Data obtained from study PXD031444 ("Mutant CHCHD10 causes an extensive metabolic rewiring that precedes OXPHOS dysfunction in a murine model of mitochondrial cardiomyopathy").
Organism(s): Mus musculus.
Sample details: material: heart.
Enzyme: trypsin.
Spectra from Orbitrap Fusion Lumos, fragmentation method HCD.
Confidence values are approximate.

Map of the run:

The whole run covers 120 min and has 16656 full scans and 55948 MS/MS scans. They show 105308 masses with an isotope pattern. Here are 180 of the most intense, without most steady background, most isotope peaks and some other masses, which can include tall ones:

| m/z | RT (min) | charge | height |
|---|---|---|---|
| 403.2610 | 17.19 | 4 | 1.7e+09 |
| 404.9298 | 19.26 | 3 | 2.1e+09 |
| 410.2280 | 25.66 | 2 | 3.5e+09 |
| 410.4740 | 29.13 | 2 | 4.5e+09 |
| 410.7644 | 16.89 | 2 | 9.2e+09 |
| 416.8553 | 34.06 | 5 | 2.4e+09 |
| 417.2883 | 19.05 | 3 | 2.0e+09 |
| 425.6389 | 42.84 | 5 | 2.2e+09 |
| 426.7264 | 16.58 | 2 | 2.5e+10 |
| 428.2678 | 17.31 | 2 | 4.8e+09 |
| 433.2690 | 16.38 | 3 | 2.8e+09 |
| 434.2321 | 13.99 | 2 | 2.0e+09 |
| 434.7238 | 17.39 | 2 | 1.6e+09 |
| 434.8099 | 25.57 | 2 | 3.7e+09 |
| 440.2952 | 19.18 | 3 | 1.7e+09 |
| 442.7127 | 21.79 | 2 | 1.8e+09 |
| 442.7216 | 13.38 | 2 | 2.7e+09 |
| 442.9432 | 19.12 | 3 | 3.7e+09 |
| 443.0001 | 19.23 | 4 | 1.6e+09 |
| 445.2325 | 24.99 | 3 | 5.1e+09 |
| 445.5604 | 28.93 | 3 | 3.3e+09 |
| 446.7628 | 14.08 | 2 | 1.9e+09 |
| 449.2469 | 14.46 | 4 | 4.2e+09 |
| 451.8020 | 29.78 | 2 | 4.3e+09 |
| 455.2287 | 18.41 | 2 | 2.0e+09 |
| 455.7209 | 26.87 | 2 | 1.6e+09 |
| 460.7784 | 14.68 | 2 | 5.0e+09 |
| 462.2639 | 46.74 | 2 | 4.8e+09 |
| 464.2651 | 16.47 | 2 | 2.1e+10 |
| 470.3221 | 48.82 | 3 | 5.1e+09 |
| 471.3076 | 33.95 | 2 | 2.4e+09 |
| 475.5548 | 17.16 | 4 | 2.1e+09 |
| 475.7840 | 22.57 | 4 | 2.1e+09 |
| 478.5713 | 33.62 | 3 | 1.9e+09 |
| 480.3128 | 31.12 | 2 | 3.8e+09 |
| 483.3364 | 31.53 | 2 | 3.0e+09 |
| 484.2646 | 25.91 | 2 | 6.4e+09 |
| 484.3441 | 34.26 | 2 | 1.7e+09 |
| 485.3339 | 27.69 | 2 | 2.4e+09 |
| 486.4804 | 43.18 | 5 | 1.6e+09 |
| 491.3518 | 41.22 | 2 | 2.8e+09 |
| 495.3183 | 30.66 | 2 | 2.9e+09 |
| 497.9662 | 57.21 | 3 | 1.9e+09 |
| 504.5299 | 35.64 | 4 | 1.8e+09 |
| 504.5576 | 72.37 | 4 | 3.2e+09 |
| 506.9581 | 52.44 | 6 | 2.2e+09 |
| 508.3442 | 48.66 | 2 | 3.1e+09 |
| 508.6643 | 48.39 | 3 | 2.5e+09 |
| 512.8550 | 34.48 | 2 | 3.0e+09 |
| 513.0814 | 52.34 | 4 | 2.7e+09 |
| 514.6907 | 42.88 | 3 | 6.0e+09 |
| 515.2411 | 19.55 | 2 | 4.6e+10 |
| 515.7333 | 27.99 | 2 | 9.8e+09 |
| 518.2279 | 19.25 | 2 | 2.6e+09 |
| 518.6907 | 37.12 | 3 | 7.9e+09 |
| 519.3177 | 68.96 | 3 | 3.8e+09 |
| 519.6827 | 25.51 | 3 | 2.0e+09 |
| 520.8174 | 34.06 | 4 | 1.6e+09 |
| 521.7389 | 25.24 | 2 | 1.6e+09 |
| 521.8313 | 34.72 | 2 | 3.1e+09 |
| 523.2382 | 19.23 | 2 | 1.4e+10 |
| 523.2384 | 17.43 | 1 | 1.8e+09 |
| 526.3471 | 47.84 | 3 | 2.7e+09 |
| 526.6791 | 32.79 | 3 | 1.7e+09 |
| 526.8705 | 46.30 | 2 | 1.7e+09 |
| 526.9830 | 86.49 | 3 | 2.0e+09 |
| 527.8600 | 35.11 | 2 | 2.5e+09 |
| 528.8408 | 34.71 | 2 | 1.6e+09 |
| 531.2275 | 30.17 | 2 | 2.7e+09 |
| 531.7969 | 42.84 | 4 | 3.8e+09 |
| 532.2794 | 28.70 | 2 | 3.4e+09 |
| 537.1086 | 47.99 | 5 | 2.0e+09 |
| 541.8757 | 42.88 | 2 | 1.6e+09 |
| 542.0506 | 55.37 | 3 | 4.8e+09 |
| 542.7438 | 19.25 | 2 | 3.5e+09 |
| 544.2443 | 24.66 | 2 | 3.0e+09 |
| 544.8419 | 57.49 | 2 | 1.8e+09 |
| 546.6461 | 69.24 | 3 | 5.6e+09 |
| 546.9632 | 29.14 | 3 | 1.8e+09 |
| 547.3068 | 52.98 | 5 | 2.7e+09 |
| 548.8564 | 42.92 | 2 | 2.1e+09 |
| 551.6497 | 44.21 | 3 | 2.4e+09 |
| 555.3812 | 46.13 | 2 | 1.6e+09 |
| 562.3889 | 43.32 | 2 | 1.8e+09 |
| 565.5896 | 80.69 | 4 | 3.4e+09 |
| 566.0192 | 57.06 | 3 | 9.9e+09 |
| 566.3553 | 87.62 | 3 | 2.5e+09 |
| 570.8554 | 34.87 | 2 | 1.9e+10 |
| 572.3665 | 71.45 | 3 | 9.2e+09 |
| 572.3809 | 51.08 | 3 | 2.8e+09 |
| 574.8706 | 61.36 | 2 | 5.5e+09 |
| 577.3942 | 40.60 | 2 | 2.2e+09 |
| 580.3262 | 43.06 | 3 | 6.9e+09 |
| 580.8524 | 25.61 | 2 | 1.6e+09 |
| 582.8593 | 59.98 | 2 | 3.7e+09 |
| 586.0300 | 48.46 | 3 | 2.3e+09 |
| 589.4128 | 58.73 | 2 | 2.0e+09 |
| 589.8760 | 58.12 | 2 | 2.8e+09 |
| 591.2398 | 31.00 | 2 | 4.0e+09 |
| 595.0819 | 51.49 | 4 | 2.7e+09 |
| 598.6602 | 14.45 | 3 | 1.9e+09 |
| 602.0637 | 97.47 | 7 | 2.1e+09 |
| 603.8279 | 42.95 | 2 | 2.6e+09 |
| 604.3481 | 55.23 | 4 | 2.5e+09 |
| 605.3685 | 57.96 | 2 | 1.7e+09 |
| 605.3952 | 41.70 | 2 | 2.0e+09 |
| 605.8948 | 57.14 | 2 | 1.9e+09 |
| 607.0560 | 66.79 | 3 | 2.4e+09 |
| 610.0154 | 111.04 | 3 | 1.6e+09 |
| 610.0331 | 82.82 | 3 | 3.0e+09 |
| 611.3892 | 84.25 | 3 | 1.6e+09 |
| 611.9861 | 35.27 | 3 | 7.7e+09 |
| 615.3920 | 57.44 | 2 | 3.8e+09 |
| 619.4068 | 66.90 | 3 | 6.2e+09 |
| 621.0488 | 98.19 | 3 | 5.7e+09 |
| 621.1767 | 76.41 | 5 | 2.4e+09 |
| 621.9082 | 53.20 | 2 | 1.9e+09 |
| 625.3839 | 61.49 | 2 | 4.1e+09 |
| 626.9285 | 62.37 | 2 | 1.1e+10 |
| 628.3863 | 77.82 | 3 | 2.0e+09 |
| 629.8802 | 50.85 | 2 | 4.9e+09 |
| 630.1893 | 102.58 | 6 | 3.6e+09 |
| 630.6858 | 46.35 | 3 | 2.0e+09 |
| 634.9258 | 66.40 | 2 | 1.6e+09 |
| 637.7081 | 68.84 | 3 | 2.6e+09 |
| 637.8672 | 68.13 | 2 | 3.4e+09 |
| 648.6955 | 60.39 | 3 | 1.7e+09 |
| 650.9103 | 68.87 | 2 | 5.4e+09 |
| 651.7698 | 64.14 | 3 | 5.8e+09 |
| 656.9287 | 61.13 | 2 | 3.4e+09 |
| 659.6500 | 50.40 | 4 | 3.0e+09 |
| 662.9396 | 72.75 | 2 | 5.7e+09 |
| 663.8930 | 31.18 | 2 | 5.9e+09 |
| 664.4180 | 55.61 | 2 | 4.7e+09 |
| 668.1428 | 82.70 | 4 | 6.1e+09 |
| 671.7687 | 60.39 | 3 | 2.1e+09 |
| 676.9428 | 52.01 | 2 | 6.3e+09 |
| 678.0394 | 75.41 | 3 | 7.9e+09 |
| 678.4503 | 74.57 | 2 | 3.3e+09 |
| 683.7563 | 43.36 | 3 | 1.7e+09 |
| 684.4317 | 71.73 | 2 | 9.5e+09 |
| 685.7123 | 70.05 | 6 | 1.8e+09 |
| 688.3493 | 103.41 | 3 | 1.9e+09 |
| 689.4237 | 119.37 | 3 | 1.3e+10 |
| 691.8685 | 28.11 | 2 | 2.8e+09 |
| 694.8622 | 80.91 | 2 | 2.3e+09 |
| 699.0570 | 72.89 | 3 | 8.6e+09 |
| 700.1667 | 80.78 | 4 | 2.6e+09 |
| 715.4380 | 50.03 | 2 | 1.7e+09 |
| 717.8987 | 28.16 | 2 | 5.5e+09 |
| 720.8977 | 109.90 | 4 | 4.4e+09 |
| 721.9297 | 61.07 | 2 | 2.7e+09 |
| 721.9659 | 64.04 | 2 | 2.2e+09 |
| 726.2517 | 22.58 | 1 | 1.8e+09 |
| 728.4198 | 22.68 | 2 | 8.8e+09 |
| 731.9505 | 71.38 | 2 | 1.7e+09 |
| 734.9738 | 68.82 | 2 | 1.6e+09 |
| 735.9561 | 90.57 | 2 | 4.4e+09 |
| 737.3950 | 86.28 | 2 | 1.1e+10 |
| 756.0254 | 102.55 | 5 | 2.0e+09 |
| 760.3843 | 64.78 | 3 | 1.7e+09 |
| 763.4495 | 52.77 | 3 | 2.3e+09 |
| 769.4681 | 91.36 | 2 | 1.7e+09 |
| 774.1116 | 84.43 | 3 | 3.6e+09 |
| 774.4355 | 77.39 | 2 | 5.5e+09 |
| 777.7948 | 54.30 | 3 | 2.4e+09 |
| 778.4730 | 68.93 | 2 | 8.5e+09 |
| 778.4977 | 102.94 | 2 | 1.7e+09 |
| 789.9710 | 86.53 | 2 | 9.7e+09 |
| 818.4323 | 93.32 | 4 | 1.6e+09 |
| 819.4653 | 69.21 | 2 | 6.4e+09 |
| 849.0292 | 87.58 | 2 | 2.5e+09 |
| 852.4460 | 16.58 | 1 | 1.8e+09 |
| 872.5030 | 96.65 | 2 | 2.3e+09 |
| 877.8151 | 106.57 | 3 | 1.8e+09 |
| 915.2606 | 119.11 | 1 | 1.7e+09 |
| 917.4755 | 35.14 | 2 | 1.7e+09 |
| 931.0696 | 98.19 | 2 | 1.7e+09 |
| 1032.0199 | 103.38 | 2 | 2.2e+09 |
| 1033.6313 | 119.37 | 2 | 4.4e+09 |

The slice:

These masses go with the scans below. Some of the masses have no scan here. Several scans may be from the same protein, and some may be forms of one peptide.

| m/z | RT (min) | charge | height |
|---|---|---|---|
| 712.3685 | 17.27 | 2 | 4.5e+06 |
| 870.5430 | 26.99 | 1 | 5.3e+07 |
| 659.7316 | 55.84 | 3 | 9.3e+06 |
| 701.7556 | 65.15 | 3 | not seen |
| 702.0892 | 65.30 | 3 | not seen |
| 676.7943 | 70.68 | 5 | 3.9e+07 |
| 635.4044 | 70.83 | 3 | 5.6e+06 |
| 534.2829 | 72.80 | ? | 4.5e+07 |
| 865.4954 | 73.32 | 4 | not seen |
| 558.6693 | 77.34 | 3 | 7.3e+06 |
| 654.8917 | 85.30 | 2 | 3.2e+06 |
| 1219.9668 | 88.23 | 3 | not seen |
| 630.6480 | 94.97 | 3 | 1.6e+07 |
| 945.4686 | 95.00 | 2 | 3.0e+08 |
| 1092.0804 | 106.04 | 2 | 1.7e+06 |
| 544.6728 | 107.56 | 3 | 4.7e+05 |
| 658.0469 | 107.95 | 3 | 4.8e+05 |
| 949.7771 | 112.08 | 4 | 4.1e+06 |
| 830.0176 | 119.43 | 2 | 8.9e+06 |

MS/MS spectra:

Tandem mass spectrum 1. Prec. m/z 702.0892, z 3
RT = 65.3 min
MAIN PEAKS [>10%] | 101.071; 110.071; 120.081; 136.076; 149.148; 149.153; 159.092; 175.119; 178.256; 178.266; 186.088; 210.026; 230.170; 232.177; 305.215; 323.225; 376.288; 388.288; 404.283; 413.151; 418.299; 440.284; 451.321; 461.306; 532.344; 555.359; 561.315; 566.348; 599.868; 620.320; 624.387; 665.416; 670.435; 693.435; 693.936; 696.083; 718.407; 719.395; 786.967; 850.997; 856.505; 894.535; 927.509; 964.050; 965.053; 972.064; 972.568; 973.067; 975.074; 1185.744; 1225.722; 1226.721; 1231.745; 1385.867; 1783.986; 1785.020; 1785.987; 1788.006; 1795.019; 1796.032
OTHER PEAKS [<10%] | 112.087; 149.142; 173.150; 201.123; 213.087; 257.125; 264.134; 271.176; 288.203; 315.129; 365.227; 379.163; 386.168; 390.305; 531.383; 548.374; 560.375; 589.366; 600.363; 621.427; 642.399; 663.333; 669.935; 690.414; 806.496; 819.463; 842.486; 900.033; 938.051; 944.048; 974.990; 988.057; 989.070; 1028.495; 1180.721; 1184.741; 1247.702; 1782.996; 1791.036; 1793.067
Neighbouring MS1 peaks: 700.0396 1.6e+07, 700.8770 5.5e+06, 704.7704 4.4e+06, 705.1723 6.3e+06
Possible identities:
* (tmtpro)-VQGEPK(tmtpro)PVVSWLR at M+1 (prob. 60%)
* other (prob. 40%)
From: Striated muscle-specific serine/threonine-protein kinase (Speg, Q62407), if the peptide is right
Interpreted peaks: 305.215 (tag ion), 175.119 (y1), 404.283 (b1), 856.505 (y7), 693.936 (y9^2+ isotope), 718.407 (b4), 693.435 (y9^2+), 376.288 (a1), 1385.867 (y9), 624.387 (b6^2+), 101.071 (imm Q), 159.092 (imm W), 696.083 (parent-NH3^3+), 561.315 (y4), 532.344 (b2), 589.366 (b3), 690.414 (a4), 271.176 (y2-NH3), 112.087 (imm R-NH3), 806.496 (b10-H2O^2+), 288.203 (y2), 900.033 (b11-NH3^2+)

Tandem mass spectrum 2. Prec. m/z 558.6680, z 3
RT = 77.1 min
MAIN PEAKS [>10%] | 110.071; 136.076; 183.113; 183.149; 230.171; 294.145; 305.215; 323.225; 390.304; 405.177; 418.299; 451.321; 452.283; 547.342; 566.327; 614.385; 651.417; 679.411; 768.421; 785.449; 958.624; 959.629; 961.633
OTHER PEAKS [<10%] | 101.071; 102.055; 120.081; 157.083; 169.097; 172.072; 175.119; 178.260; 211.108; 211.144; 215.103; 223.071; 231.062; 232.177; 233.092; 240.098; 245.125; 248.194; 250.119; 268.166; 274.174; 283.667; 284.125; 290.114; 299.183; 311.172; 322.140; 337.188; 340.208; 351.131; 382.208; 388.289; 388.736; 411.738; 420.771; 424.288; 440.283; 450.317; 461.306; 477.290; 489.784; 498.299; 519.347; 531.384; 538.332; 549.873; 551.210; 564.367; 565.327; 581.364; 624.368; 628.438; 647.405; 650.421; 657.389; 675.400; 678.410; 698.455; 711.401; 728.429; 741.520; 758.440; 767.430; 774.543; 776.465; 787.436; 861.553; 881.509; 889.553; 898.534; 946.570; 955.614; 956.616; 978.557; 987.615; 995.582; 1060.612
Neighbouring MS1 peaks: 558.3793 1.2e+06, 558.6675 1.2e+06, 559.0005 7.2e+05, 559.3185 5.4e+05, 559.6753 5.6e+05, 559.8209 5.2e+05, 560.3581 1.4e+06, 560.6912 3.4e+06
Possible identities:
* (tmtpro)-FNLPLGNYK(tmtpro) (prob. 99%)
From: Fibroblast growth factor 1 (Fgf1, P61148)
Interpreted peaks: 679.411 (b3), 566.327 (b2), 451.321 (y1), 785.449 (y4), 651.417 (a3), 305.215 (tag ion), 614.385 (y2), 768.421 (y4-NH3), 183.149 (int LP-CO), 452.283 (b1), 136.076 (imm Y), 728.429 (y3), 211.144 (int LP), 268.166 (int PLG), 120.081 (imm F), 898.534 (y5), 538.332 (a2), 382.208 (int PLGN), 881.509 (y5-NH3), 889.553 (b5), 498.299 (y6^2+), 489.784 (y6-NH3^2+), 711.401 (y3-NH3), 172.072 (int GN), 946.570 (b6), 978.557 (y6-NH3), 1060.612 (b7), 776.465 (b4), 995.582 (y6), 861.553 (a5), 424.288 (a1), 299.183 (y2-NH3^2+)

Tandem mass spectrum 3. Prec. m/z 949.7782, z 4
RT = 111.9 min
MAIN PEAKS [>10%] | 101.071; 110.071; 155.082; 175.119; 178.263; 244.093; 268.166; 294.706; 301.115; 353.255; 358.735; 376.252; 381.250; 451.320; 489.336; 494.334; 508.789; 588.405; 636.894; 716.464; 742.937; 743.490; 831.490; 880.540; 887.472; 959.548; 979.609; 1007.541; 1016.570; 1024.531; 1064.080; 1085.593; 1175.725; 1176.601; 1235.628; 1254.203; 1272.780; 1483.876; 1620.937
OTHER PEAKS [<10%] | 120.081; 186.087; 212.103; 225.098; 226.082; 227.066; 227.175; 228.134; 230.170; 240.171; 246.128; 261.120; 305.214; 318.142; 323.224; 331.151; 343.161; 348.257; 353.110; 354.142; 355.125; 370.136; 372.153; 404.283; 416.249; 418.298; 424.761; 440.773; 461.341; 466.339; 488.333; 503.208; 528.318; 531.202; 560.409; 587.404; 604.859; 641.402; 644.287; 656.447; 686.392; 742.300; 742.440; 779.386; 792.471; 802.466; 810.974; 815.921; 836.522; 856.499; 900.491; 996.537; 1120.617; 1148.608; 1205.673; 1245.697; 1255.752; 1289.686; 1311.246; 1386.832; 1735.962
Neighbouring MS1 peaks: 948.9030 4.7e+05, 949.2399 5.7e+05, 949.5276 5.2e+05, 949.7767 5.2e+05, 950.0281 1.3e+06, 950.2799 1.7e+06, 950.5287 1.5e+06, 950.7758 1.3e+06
Possible identities:
* (tmtpro)-AIVQDQGC(cam)LPGLILFMDHPNPPVVHSALLALR (prob. 99%)
From: Armadillo repeat-containing protein 1 (Armc1, Q9D7A8)
Interpreted peaks: 588.405 (b3), 489.336 (b2), 1483.876 (y14), 1272.780 (y12), 716.464 (b4), 1254.203 (y23^2+), 831.490 (b5), 268.166 (int LPG), 376.252 (b1), 244.093 (int QD), 636.894 (y12^2+), 381.250 (int LPGL), 1016.570 (b7), 880.540 (y8), 155.082 (int PG), 1176.601 (b8), 1175.725 (y11), 959.548 (b6), 110.071 (imm H), 494.334 (int PGLIL), 1620.937 (y15), 1007.541 (y18^2+), 979.609 (y9), 175.119 (y1), 101.071 (imm Q), 1064.080 (y19^2+), 301.115 (int DQG), 810.974 (y15^2+), 1289.686 (b9), 1120.617 (y20^2+), 1245.697 (y23-NH3^2+), 305.214 (tag ion), 1148.608 (a8), 1386.832 (y13), 120.081 (imm F), 641.402 (int PGLILF), 531.202 (int FMDH), 656.447 (y6), 560.409 (a3), 228.134 (int VQ), 742.440 (y14^2+), 343.161 (int VQD), 461.341 (a2), 348.257 (a1), 372.153 (int QDQ), 186.087 (int QG), 212.103 (int PN), 225.098 (int HS), 440.773 (y8^2+), 1255.752 (y12-NH3), 1205.673 (y22^2+), 227.175 (int LI), 1735.962 (y16)

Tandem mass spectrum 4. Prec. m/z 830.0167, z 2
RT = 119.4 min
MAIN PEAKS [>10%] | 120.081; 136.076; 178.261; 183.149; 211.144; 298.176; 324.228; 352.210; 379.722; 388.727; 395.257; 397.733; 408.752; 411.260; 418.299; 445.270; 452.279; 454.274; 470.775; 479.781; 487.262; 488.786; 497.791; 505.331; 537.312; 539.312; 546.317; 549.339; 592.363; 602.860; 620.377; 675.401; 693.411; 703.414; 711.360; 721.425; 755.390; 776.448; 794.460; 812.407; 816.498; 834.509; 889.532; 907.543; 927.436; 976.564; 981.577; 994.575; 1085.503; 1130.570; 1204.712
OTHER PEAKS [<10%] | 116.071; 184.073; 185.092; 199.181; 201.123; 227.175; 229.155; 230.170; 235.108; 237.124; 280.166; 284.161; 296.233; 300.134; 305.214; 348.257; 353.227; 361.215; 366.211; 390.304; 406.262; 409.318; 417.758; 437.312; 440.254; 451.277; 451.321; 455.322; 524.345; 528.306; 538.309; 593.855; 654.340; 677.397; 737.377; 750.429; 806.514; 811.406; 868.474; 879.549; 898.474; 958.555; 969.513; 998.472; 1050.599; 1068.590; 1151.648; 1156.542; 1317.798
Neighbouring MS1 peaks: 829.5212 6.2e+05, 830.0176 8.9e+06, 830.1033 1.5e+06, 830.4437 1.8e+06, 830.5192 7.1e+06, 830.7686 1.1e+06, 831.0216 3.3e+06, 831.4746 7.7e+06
Possible identities:
* (tmtpro)-TVSTTISPLLLIP (prob. 99%)
From: Arachidonate 5-lipoxygenase-activating protein (Alox5ap, P30355)
Interpreted peaks: 994.575 (b7), 976.564 (b7-H2O), 907.543 (b6), 794.460 (b5), 211.144 (y2-H2O), 776.448 (b5-H2O), 889.532 (b6-H2O), 324.228 (y3-H2O), 693.411 (b4), 1204.712 (b9), 298.176 (int ISP), 505.331 (b2), 592.363 (b3), 675.401 (b4-H2O), 411.260 (int ISPL), 305.214 (tag ion), 406.262 (b1), 116.071 (y1), 229.155 (y2), 879.549 (a6), 437.312 (y4-H2O), 1317.798 (b10), 280.166 (int ISP-H2O), 455.322 (y4)

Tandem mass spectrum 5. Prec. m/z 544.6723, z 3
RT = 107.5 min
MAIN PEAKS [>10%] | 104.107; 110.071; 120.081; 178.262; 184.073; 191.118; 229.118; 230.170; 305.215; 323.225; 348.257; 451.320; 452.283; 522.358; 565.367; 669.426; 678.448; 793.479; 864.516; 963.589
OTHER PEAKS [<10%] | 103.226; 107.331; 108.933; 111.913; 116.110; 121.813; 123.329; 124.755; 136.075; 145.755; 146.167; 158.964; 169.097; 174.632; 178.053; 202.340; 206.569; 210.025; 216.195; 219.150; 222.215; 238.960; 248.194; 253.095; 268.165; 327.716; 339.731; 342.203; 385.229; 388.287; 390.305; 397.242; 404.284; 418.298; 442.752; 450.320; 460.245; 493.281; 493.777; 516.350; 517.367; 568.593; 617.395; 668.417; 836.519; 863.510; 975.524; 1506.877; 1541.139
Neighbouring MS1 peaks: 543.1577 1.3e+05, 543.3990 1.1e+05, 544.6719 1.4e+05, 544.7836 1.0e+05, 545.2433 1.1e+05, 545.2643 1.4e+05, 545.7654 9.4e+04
Possible identities:
* (tmtpro)-FLLDAVFAK(tmtpro) (prob. 99%)
From: Ubiquitin carboxyl-terminal hydrolase 47 (Usp47, Q8BY87)
Interpreted peaks: 793.479 (b4), 451.320 (y1), 864.516 (b5), 522.358 (y2), 669.426 (y3), 120.081 (imm F), 565.367 (b2), 452.283 (b1), 963.589 (b6), 678.448 (b3), 305.215 (tag ion), 229.118 (int LD), 342.203 (int LLD), 836.519 (a5)

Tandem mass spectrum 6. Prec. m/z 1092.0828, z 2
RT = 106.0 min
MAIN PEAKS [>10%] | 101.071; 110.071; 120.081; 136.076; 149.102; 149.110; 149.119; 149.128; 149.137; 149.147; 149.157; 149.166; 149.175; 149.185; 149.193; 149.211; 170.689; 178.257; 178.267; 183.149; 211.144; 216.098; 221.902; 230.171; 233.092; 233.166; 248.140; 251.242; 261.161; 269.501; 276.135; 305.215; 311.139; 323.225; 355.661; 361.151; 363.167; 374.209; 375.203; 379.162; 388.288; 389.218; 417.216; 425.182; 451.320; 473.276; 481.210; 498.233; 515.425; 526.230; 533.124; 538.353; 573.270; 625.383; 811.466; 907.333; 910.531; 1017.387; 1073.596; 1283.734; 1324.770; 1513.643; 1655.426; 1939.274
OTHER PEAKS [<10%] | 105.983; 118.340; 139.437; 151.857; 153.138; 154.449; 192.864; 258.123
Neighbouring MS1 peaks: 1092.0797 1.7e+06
Possible identities: unknown

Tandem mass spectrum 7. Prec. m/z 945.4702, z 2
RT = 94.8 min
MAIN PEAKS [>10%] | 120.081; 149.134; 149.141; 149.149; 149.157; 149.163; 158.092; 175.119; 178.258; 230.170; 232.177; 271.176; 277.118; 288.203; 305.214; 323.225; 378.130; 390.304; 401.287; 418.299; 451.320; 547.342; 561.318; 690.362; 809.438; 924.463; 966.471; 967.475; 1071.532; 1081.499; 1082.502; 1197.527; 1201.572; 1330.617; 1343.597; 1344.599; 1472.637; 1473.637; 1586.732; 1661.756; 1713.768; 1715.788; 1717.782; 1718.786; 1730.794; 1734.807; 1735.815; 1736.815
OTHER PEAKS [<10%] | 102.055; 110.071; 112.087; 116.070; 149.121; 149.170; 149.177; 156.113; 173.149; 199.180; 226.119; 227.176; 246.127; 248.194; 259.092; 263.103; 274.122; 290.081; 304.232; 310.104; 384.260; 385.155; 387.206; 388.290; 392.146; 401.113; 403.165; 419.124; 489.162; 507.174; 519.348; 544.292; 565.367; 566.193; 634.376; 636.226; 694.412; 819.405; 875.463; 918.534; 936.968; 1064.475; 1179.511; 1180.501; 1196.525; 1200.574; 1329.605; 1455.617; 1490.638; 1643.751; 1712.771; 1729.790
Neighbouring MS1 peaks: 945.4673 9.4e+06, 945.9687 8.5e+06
Possible identities:
* (tmtpro)-IEFDDFEEC(cam)LLR (prob. 99%)
From: NADH dehydrogenase [ubiquinone] iron-sulfur protein 5 (Ndufs5, Q99LY9)
Interpreted peaks: 967.475 (y7 isotope), 966.471 (y7), 175.119 (y1), 305.214 (tag ion), 1081.499 (y8), 418.299 (b1), 561.318 (y4), 390.304 (a1), 924.463 (b5), 690.362 (y5), 547.342 (b2), 120.081 (imm F), 809.438 (b4), 288.203 (y2), 158.092 (y1-NH3), 401.287 (y3), 1343.597 (y10), 271.176 (y2-NH3), 1071.532 (b6), 277.118 (int EF), 1472.637 (y11), 378.130 (int FDD), 1064.475 (y8-NH3), 544.292 (y4-NH3), 274.122 (int C(cam)L), 694.412 (b3), 246.127 (int C(cam)L-CO), 507.174 (int EFDD), 392.146 (int EFD), 384.260 (y3-NH3), 1200.574 (b7), 259.092 (int EE), 263.103 (int FD), 1455.617 (y11-NH3), 403.165 (int EC(cam)L), 290.081 (int EC(cam)), 401.113 (int EEC(cam)-H2O), 387.206 (int C(cam)LL), 199.180 (int LL-CO), 1196.525 (y9), 112.087 (imm R-NH3), 819.405 (y6), 519.348 (a2), 102.055 (imm E), 419.124 (int EEC(cam)), 566.193 (int FEEC(cam)), 385.155 (int EC(cam)L-H2O), 227.176 (int LL)

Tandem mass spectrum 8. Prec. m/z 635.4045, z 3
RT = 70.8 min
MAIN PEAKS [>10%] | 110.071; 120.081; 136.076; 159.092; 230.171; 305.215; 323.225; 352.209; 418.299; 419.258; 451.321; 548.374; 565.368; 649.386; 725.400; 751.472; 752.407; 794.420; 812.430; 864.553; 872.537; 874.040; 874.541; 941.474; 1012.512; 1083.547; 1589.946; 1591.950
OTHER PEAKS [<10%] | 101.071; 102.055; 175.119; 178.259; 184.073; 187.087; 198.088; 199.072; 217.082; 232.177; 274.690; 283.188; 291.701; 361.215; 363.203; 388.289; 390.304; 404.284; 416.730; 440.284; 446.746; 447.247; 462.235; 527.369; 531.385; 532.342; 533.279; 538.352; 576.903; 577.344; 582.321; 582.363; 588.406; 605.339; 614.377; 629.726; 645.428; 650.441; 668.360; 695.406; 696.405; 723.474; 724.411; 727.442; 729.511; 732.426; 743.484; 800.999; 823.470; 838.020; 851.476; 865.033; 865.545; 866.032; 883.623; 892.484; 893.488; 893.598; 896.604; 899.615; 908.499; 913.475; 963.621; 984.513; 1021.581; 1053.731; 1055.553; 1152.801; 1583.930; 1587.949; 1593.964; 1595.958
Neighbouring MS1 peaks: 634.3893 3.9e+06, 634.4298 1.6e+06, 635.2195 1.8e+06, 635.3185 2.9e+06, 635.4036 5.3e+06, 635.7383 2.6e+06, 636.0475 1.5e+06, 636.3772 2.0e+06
Possible identities:
* (tmtpro)-NWFVGLK(tmtpro)K(tmtpro) (prob. 99%)
From: Fibroblast growth factor 1 (Fgf1, P61148)
Interpreted peaks: 159.092 (imm W), 451.321 (y1), 305.215 (tag ion), 120.081 (imm F), 419.258 (b1), 752.407 (b3), 851.476 (b4), 1053.731 (y4), 605.339 (b2), 527.369 (y4^2+), 576.903 (y5^2+), 1152.801 (y5), 727.442 (b7^2+), 1021.581 (b6), 908.499 (b5), 577.344 (a2), 724.411 (a3), 650.441 (y6^2+), 883.623 (y2), 743.484 (y7^2+), 629.726 (parent-NH3^3+)

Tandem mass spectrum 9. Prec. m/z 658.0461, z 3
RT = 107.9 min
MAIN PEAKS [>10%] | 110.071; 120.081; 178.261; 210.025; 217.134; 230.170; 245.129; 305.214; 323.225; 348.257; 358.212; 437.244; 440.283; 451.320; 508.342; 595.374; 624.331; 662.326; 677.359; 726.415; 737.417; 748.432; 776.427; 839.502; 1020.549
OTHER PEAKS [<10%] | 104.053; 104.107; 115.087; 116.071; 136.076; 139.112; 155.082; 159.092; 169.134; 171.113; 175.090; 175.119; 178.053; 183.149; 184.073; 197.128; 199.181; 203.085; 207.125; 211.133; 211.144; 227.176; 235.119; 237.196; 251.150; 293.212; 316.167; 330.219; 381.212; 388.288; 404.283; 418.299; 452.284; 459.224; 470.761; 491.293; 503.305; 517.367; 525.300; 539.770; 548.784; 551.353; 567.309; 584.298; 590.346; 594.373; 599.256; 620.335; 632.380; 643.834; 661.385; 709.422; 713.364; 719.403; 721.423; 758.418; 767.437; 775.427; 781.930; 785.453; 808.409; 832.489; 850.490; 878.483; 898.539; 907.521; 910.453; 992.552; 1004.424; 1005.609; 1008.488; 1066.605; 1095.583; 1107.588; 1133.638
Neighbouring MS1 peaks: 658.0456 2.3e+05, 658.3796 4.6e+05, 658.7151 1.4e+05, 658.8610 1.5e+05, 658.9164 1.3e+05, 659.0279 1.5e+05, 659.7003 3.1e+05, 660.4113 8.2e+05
Possible identities:
* (tmtpro)-WEGVPFILMSGK(tmtpro) (prob. 99%)
From: GDH/6PGL endoplasmic bifunctional protein (H6pd, Q8CFX1)
Interpreted peaks: 776.427 (b4), 595.374 (y3), 1020.549 (b6), 508.342 (y2), 677.359 (b3), 451.320 (y1), 726.415 (y4), 305.214 (tag ion), 120.081 (imm F), 358.212 (int PFI), 748.432 (a4), 839.502 (y5), 104.053 (imm M), 1133.638 (b7), 159.092 (imm W), 491.293 (b1), 992.552 (a6), 590.346 (y8-NH3^2+), 758.418 (b4-H2O), 620.335 (b2)

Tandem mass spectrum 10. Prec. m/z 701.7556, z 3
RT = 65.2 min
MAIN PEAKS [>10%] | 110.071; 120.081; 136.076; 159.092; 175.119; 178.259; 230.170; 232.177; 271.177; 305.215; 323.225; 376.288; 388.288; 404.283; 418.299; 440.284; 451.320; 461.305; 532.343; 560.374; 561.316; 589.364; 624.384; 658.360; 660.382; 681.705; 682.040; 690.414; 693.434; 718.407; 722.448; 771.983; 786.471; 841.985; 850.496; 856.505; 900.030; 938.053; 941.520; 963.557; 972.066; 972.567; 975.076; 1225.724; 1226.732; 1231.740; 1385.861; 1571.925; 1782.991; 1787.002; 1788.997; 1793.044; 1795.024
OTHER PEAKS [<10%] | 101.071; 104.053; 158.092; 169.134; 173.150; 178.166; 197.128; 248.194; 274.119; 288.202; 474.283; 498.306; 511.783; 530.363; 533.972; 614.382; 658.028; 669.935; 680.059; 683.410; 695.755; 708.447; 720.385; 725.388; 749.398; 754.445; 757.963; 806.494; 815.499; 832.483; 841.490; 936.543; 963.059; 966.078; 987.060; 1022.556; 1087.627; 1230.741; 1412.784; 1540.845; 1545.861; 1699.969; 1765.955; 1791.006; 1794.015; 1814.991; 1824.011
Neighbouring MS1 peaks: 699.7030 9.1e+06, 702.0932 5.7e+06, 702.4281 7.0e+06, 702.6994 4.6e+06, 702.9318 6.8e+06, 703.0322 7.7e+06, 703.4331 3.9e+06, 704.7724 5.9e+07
Possible identities:
* (tmtpro)-VQGEPK(tmtpro)PVVSWLR (prob. 99%)
From: Striated muscle-specific serine/threonine-protein kinase (Speg, Q62407)
Interpreted peaks: 856.505 (y7), 305.215 (tag ion), 404.283 (b1), 175.119 (y1), 693.434 (y9^2+), 718.407 (b4), 624.384 (b6^2+), 1385.861 (y9), 850.496 (y12^2+), 376.288 (a1), 561.316 (y4), 532.343 (b2), 690.414 (a4), 159.092 (imm W), 589.364 (b3), 786.471 (y11^2+), 841.985 (y12-NH3^2+), 722.448 (b8^2+), 1571.925 (y11), 271.177 (y2-NH3), 771.983 (b9^2+), 660.382 (y5), 900.030 (b11-NH3^2+), 815.499 (b10^2+), 841.490 (y12-H2O^2+), 806.494 (b10-H2O^2+), 158.092 (y1-NH3), 1699.969 (y12), 1230.741 (b6-NH3), 288.202 (y2), 101.071 (imm Q), 474.283 (y3), 695.755 (parent-H2O^3+), 757.963 (y10^2+)

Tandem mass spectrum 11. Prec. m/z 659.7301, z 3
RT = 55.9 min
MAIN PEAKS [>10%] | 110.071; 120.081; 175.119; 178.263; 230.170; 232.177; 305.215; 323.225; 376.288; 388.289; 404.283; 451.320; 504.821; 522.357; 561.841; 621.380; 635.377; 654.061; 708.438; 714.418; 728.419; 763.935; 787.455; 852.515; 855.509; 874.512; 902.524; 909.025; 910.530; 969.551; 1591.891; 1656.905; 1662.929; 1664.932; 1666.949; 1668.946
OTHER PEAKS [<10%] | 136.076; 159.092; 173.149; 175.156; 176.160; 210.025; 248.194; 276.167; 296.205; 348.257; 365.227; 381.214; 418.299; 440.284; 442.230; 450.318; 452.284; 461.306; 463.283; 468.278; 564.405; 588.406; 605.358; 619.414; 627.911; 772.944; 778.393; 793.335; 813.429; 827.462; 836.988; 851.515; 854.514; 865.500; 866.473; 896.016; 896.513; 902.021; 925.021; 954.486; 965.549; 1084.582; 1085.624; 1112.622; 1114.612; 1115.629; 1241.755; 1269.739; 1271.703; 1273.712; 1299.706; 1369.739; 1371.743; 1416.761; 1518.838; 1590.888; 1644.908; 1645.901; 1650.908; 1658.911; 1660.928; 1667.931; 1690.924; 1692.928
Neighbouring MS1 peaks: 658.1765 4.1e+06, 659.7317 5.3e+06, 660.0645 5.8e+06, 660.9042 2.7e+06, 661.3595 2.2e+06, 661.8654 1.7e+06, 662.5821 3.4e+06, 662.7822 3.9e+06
Possible identities:
* (tmtpro)-VGK(tmtpro)DNFWAK(tmtpro) (prob. 99%)
From: Drebrin-like protein (Dbnl, Q62418)
Interpreted peaks: 451.320 (y1), 305.215 (tag ion), 522.357 (y2), 404.283 (b1), 708.438 (y3), 504.821 (b4^2+), 635.377 (b6^2+), 969.551 (y5), 561.841 (b5^2+), 787.455 (y8^2+), 376.288 (a1), 728.419 (b7^2+), 855.509 (y4), 120.081 (imm F), 763.935 (b8^2+), 654.061 (parent-NH3^3+), 1084.582 (y6), 159.092 (imm W), 461.306 (b2), 1241.755 (a6), 605.358 (int GK(tmtpro)D), 1269.739 (b6)

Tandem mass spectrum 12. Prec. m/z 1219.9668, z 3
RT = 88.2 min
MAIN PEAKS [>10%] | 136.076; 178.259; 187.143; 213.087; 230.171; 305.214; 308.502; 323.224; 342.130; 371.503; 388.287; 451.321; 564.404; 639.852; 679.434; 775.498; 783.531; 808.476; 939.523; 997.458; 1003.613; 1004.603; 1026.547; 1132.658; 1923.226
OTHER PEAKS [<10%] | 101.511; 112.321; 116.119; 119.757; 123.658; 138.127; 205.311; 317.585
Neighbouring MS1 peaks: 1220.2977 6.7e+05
Possible identities:
* TLQK(tmtpro)LDEYLNSPLPDEIDENSMEDIK(tmtpro) (prob. 90%)
From: Chloride intracellular channel protein 4 (Clic4, Q9QYB1)
Interpreted peaks: 451.321 (y1), 342.130 (int PDE), 564.404 (y2), 1003.613 (b6), 679.434 (y3), 775.498 (b4), 1026.547 (y6), 305.214 (tag ion), 1132.658 (b7), 808.476 (y4), 213.087 (int PD), 939.523 (y5), 136.076 (imm Y), 639.852 (b8-NH3^2+), 187.143 (a2)

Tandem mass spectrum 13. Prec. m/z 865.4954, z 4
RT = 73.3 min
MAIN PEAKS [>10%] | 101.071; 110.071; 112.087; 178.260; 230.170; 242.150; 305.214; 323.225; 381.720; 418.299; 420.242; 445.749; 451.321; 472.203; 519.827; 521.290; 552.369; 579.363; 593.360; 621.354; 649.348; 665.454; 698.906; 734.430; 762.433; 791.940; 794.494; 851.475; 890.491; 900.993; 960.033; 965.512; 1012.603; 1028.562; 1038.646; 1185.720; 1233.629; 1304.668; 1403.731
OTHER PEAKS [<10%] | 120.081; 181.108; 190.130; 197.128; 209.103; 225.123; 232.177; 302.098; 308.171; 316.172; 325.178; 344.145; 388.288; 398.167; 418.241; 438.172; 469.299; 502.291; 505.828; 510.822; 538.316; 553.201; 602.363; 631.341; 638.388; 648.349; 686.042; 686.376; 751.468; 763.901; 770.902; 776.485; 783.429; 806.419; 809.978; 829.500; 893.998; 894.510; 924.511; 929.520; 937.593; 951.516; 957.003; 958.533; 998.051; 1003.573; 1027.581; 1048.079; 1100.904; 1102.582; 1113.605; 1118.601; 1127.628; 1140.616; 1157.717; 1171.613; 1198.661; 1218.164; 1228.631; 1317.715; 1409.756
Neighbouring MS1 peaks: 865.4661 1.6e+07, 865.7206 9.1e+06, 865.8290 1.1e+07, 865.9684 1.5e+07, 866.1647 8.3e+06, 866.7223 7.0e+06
Possible identities: none found

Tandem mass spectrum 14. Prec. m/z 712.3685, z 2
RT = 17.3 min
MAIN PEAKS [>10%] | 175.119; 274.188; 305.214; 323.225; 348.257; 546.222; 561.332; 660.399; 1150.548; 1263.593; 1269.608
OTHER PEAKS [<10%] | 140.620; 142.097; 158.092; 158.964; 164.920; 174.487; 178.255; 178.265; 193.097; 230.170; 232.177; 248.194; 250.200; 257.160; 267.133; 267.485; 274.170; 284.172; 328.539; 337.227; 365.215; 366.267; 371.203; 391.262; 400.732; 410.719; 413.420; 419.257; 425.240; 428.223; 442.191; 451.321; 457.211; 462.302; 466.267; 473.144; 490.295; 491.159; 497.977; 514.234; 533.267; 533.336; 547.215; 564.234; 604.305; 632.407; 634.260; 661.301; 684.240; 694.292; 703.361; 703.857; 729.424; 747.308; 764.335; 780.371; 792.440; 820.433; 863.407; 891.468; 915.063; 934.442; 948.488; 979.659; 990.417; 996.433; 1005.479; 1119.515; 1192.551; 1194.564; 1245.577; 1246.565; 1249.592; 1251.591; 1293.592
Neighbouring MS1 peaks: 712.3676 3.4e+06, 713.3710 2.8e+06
Possible identities:
* (tmtpro)-NAAVC(cam)AGSDVR (prob. 99%)
From: Striated muscle-specific serine/threonine-protein kinase (Speg, Q62407)
Interpreted peaks: 274.188 (y2), 305.214 (tag ion), 175.119 (y1), 561.332 (b3), 660.399 (b4), 1150.548 (b9), 490.295 (b2), 419.257 (b1), 1005.479 (y10), 257.160 (y2-NH3), 820.433 (b5), 158.092 (y1-NH3), 764.335 (y7), 934.442 (y9), 863.407 (y8), 891.468 (b6), 703.857 (parent-NH3^2+), 604.305 (y6), 391.262 (a1), 462.302 (a2), 703.361 (parent-H2O^2+), 533.267 (y5), 533.336 (a3), 747.308 (y7-NH3), 792.440 (a5), 632.407 (a4), 948.488 (b7), 371.203 (y3-H2O)

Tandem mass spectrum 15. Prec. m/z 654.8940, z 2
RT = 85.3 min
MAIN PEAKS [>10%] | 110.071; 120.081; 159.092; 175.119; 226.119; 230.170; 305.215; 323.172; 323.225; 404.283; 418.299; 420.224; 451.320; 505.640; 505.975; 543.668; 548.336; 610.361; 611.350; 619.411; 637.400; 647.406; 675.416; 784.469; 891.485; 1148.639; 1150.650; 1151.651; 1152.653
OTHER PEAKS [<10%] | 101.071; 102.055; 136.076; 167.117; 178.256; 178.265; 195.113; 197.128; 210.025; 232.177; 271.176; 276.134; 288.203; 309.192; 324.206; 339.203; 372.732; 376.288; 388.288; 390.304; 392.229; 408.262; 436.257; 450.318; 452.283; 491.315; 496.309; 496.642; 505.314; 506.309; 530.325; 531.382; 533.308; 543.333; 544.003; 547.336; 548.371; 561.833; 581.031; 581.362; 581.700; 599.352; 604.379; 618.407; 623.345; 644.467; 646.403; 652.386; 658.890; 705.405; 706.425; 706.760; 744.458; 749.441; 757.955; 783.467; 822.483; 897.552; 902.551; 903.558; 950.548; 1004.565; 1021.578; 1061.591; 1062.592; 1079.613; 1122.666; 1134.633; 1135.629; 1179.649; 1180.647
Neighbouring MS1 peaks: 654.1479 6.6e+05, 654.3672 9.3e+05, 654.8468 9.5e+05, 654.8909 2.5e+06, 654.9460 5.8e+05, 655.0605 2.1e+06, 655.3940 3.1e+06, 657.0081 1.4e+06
Possible identities:
* (tmtpro)-LWAFQALR (prob. 90%)
From: GDH/6PGL endoplasmic bifunctional protein (H6pd, Q8CFX1)
Interpreted peaks: 305.215 (tag ion), 418.299 (b1), 120.081 (imm F), 175.119 (y1), 675.416 (b3), 891.485 (y7), 159.092 (imm W), 822.483 (b4), 604.379 (b2), 950.548 (b5), 390.304 (a1), 705.405 (y6), 1021.578 (b6), 101.071 (imm Q), 288.203 (y2), 271.176 (y2-NH3)
Probable co-eluting peptide: (tmtpro)-VSGVPPPQIFWK(tmtpro)/3 at m/z 655.06, with 451.320 (y1), 491.315 (b2), 548.336 (b3), 637.400 (y2), 647.406 (b4), 744.458 (b5), 784.469 (y3), 897.552 (y4), 1122.666 (y6)

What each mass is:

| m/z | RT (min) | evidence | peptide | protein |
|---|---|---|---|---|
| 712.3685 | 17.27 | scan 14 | (tmtpro)-NAAVC(cam)AGSDVR | Speg |
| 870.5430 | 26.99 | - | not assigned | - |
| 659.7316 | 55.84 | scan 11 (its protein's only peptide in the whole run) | (tmtpro)-VGK(tmtpro)DNFWAK(tmtpro) | Dbnl (rests on one peptide) |
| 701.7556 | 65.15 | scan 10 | (tmtpro)-VQGEPK(tmtpro)PVVSWLR | Speg |
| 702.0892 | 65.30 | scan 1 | (tmtpro)-VQGEPK(tmtpro)PVVSWLR at M+1 (uncertain) | Speg, if the peptide is right |
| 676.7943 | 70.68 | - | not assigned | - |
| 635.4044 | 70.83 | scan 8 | (tmtpro)-NWFVGLK(tmtpro)K(tmtpro) | Fgf1 |
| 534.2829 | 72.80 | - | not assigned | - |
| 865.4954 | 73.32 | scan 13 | not assigned | - |
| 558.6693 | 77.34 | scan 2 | (tmtpro)-FNLPLGNYK(tmtpro) | Fgf1 |
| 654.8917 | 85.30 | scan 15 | (tmtpro)-LWAFQALR | H6pd |
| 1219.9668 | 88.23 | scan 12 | TLQK(tmtpro)LDEYLNSPLPDEIDENSMEDIK(tmtpro) | Clic4 |
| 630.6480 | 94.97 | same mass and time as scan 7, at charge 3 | (tmtpro)-IEFDDFEEC(cam)LLR | Ndufs5 |
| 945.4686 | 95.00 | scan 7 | (tmtpro)-IEFDDFEEC(cam)LLR | Ndufs5 |
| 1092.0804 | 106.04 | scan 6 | not assigned | - |
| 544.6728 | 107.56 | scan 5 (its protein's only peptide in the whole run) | (tmtpro)-FLLDAVFAK(tmtpro) | Usp47 (rests on one peptide) |
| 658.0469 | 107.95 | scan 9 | (tmtpro)-WEGVPFILMSGK(tmtpro) | H6pd |
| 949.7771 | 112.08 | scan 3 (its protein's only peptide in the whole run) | (tmtpro)-AIVQDQGC(cam)LPGLILFMDHPNPPVVHSALLALR | Armc1 (rests on one peptide) |
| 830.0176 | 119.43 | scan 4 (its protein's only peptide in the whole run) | (tmtpro)-TVSTTISPLLLIP | Alox5ap (rests on one peptide) |

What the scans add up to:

- Scans 2 and 8: 2 peptides of Fibroblast growth factor 1 (Fgf1, P61148). These scans cover residues 16-24 and 121-128 of its 155 residues.
- Scans 9 and 15: 2 peptides of GDH/6PGL endoplasmic bifunctional protein (H6pd, Q8CFX1). These scans cover residues 291-298 and 346-357 of its 789 residues.
- Scans 10 and 14: 2 peptides of Striated muscle-specific serine/threonine-protein kinase (Speg, Q62407). These scans cover residues 53-63 and 897-909 of its 3262 residues. Scan 1 may belong here too.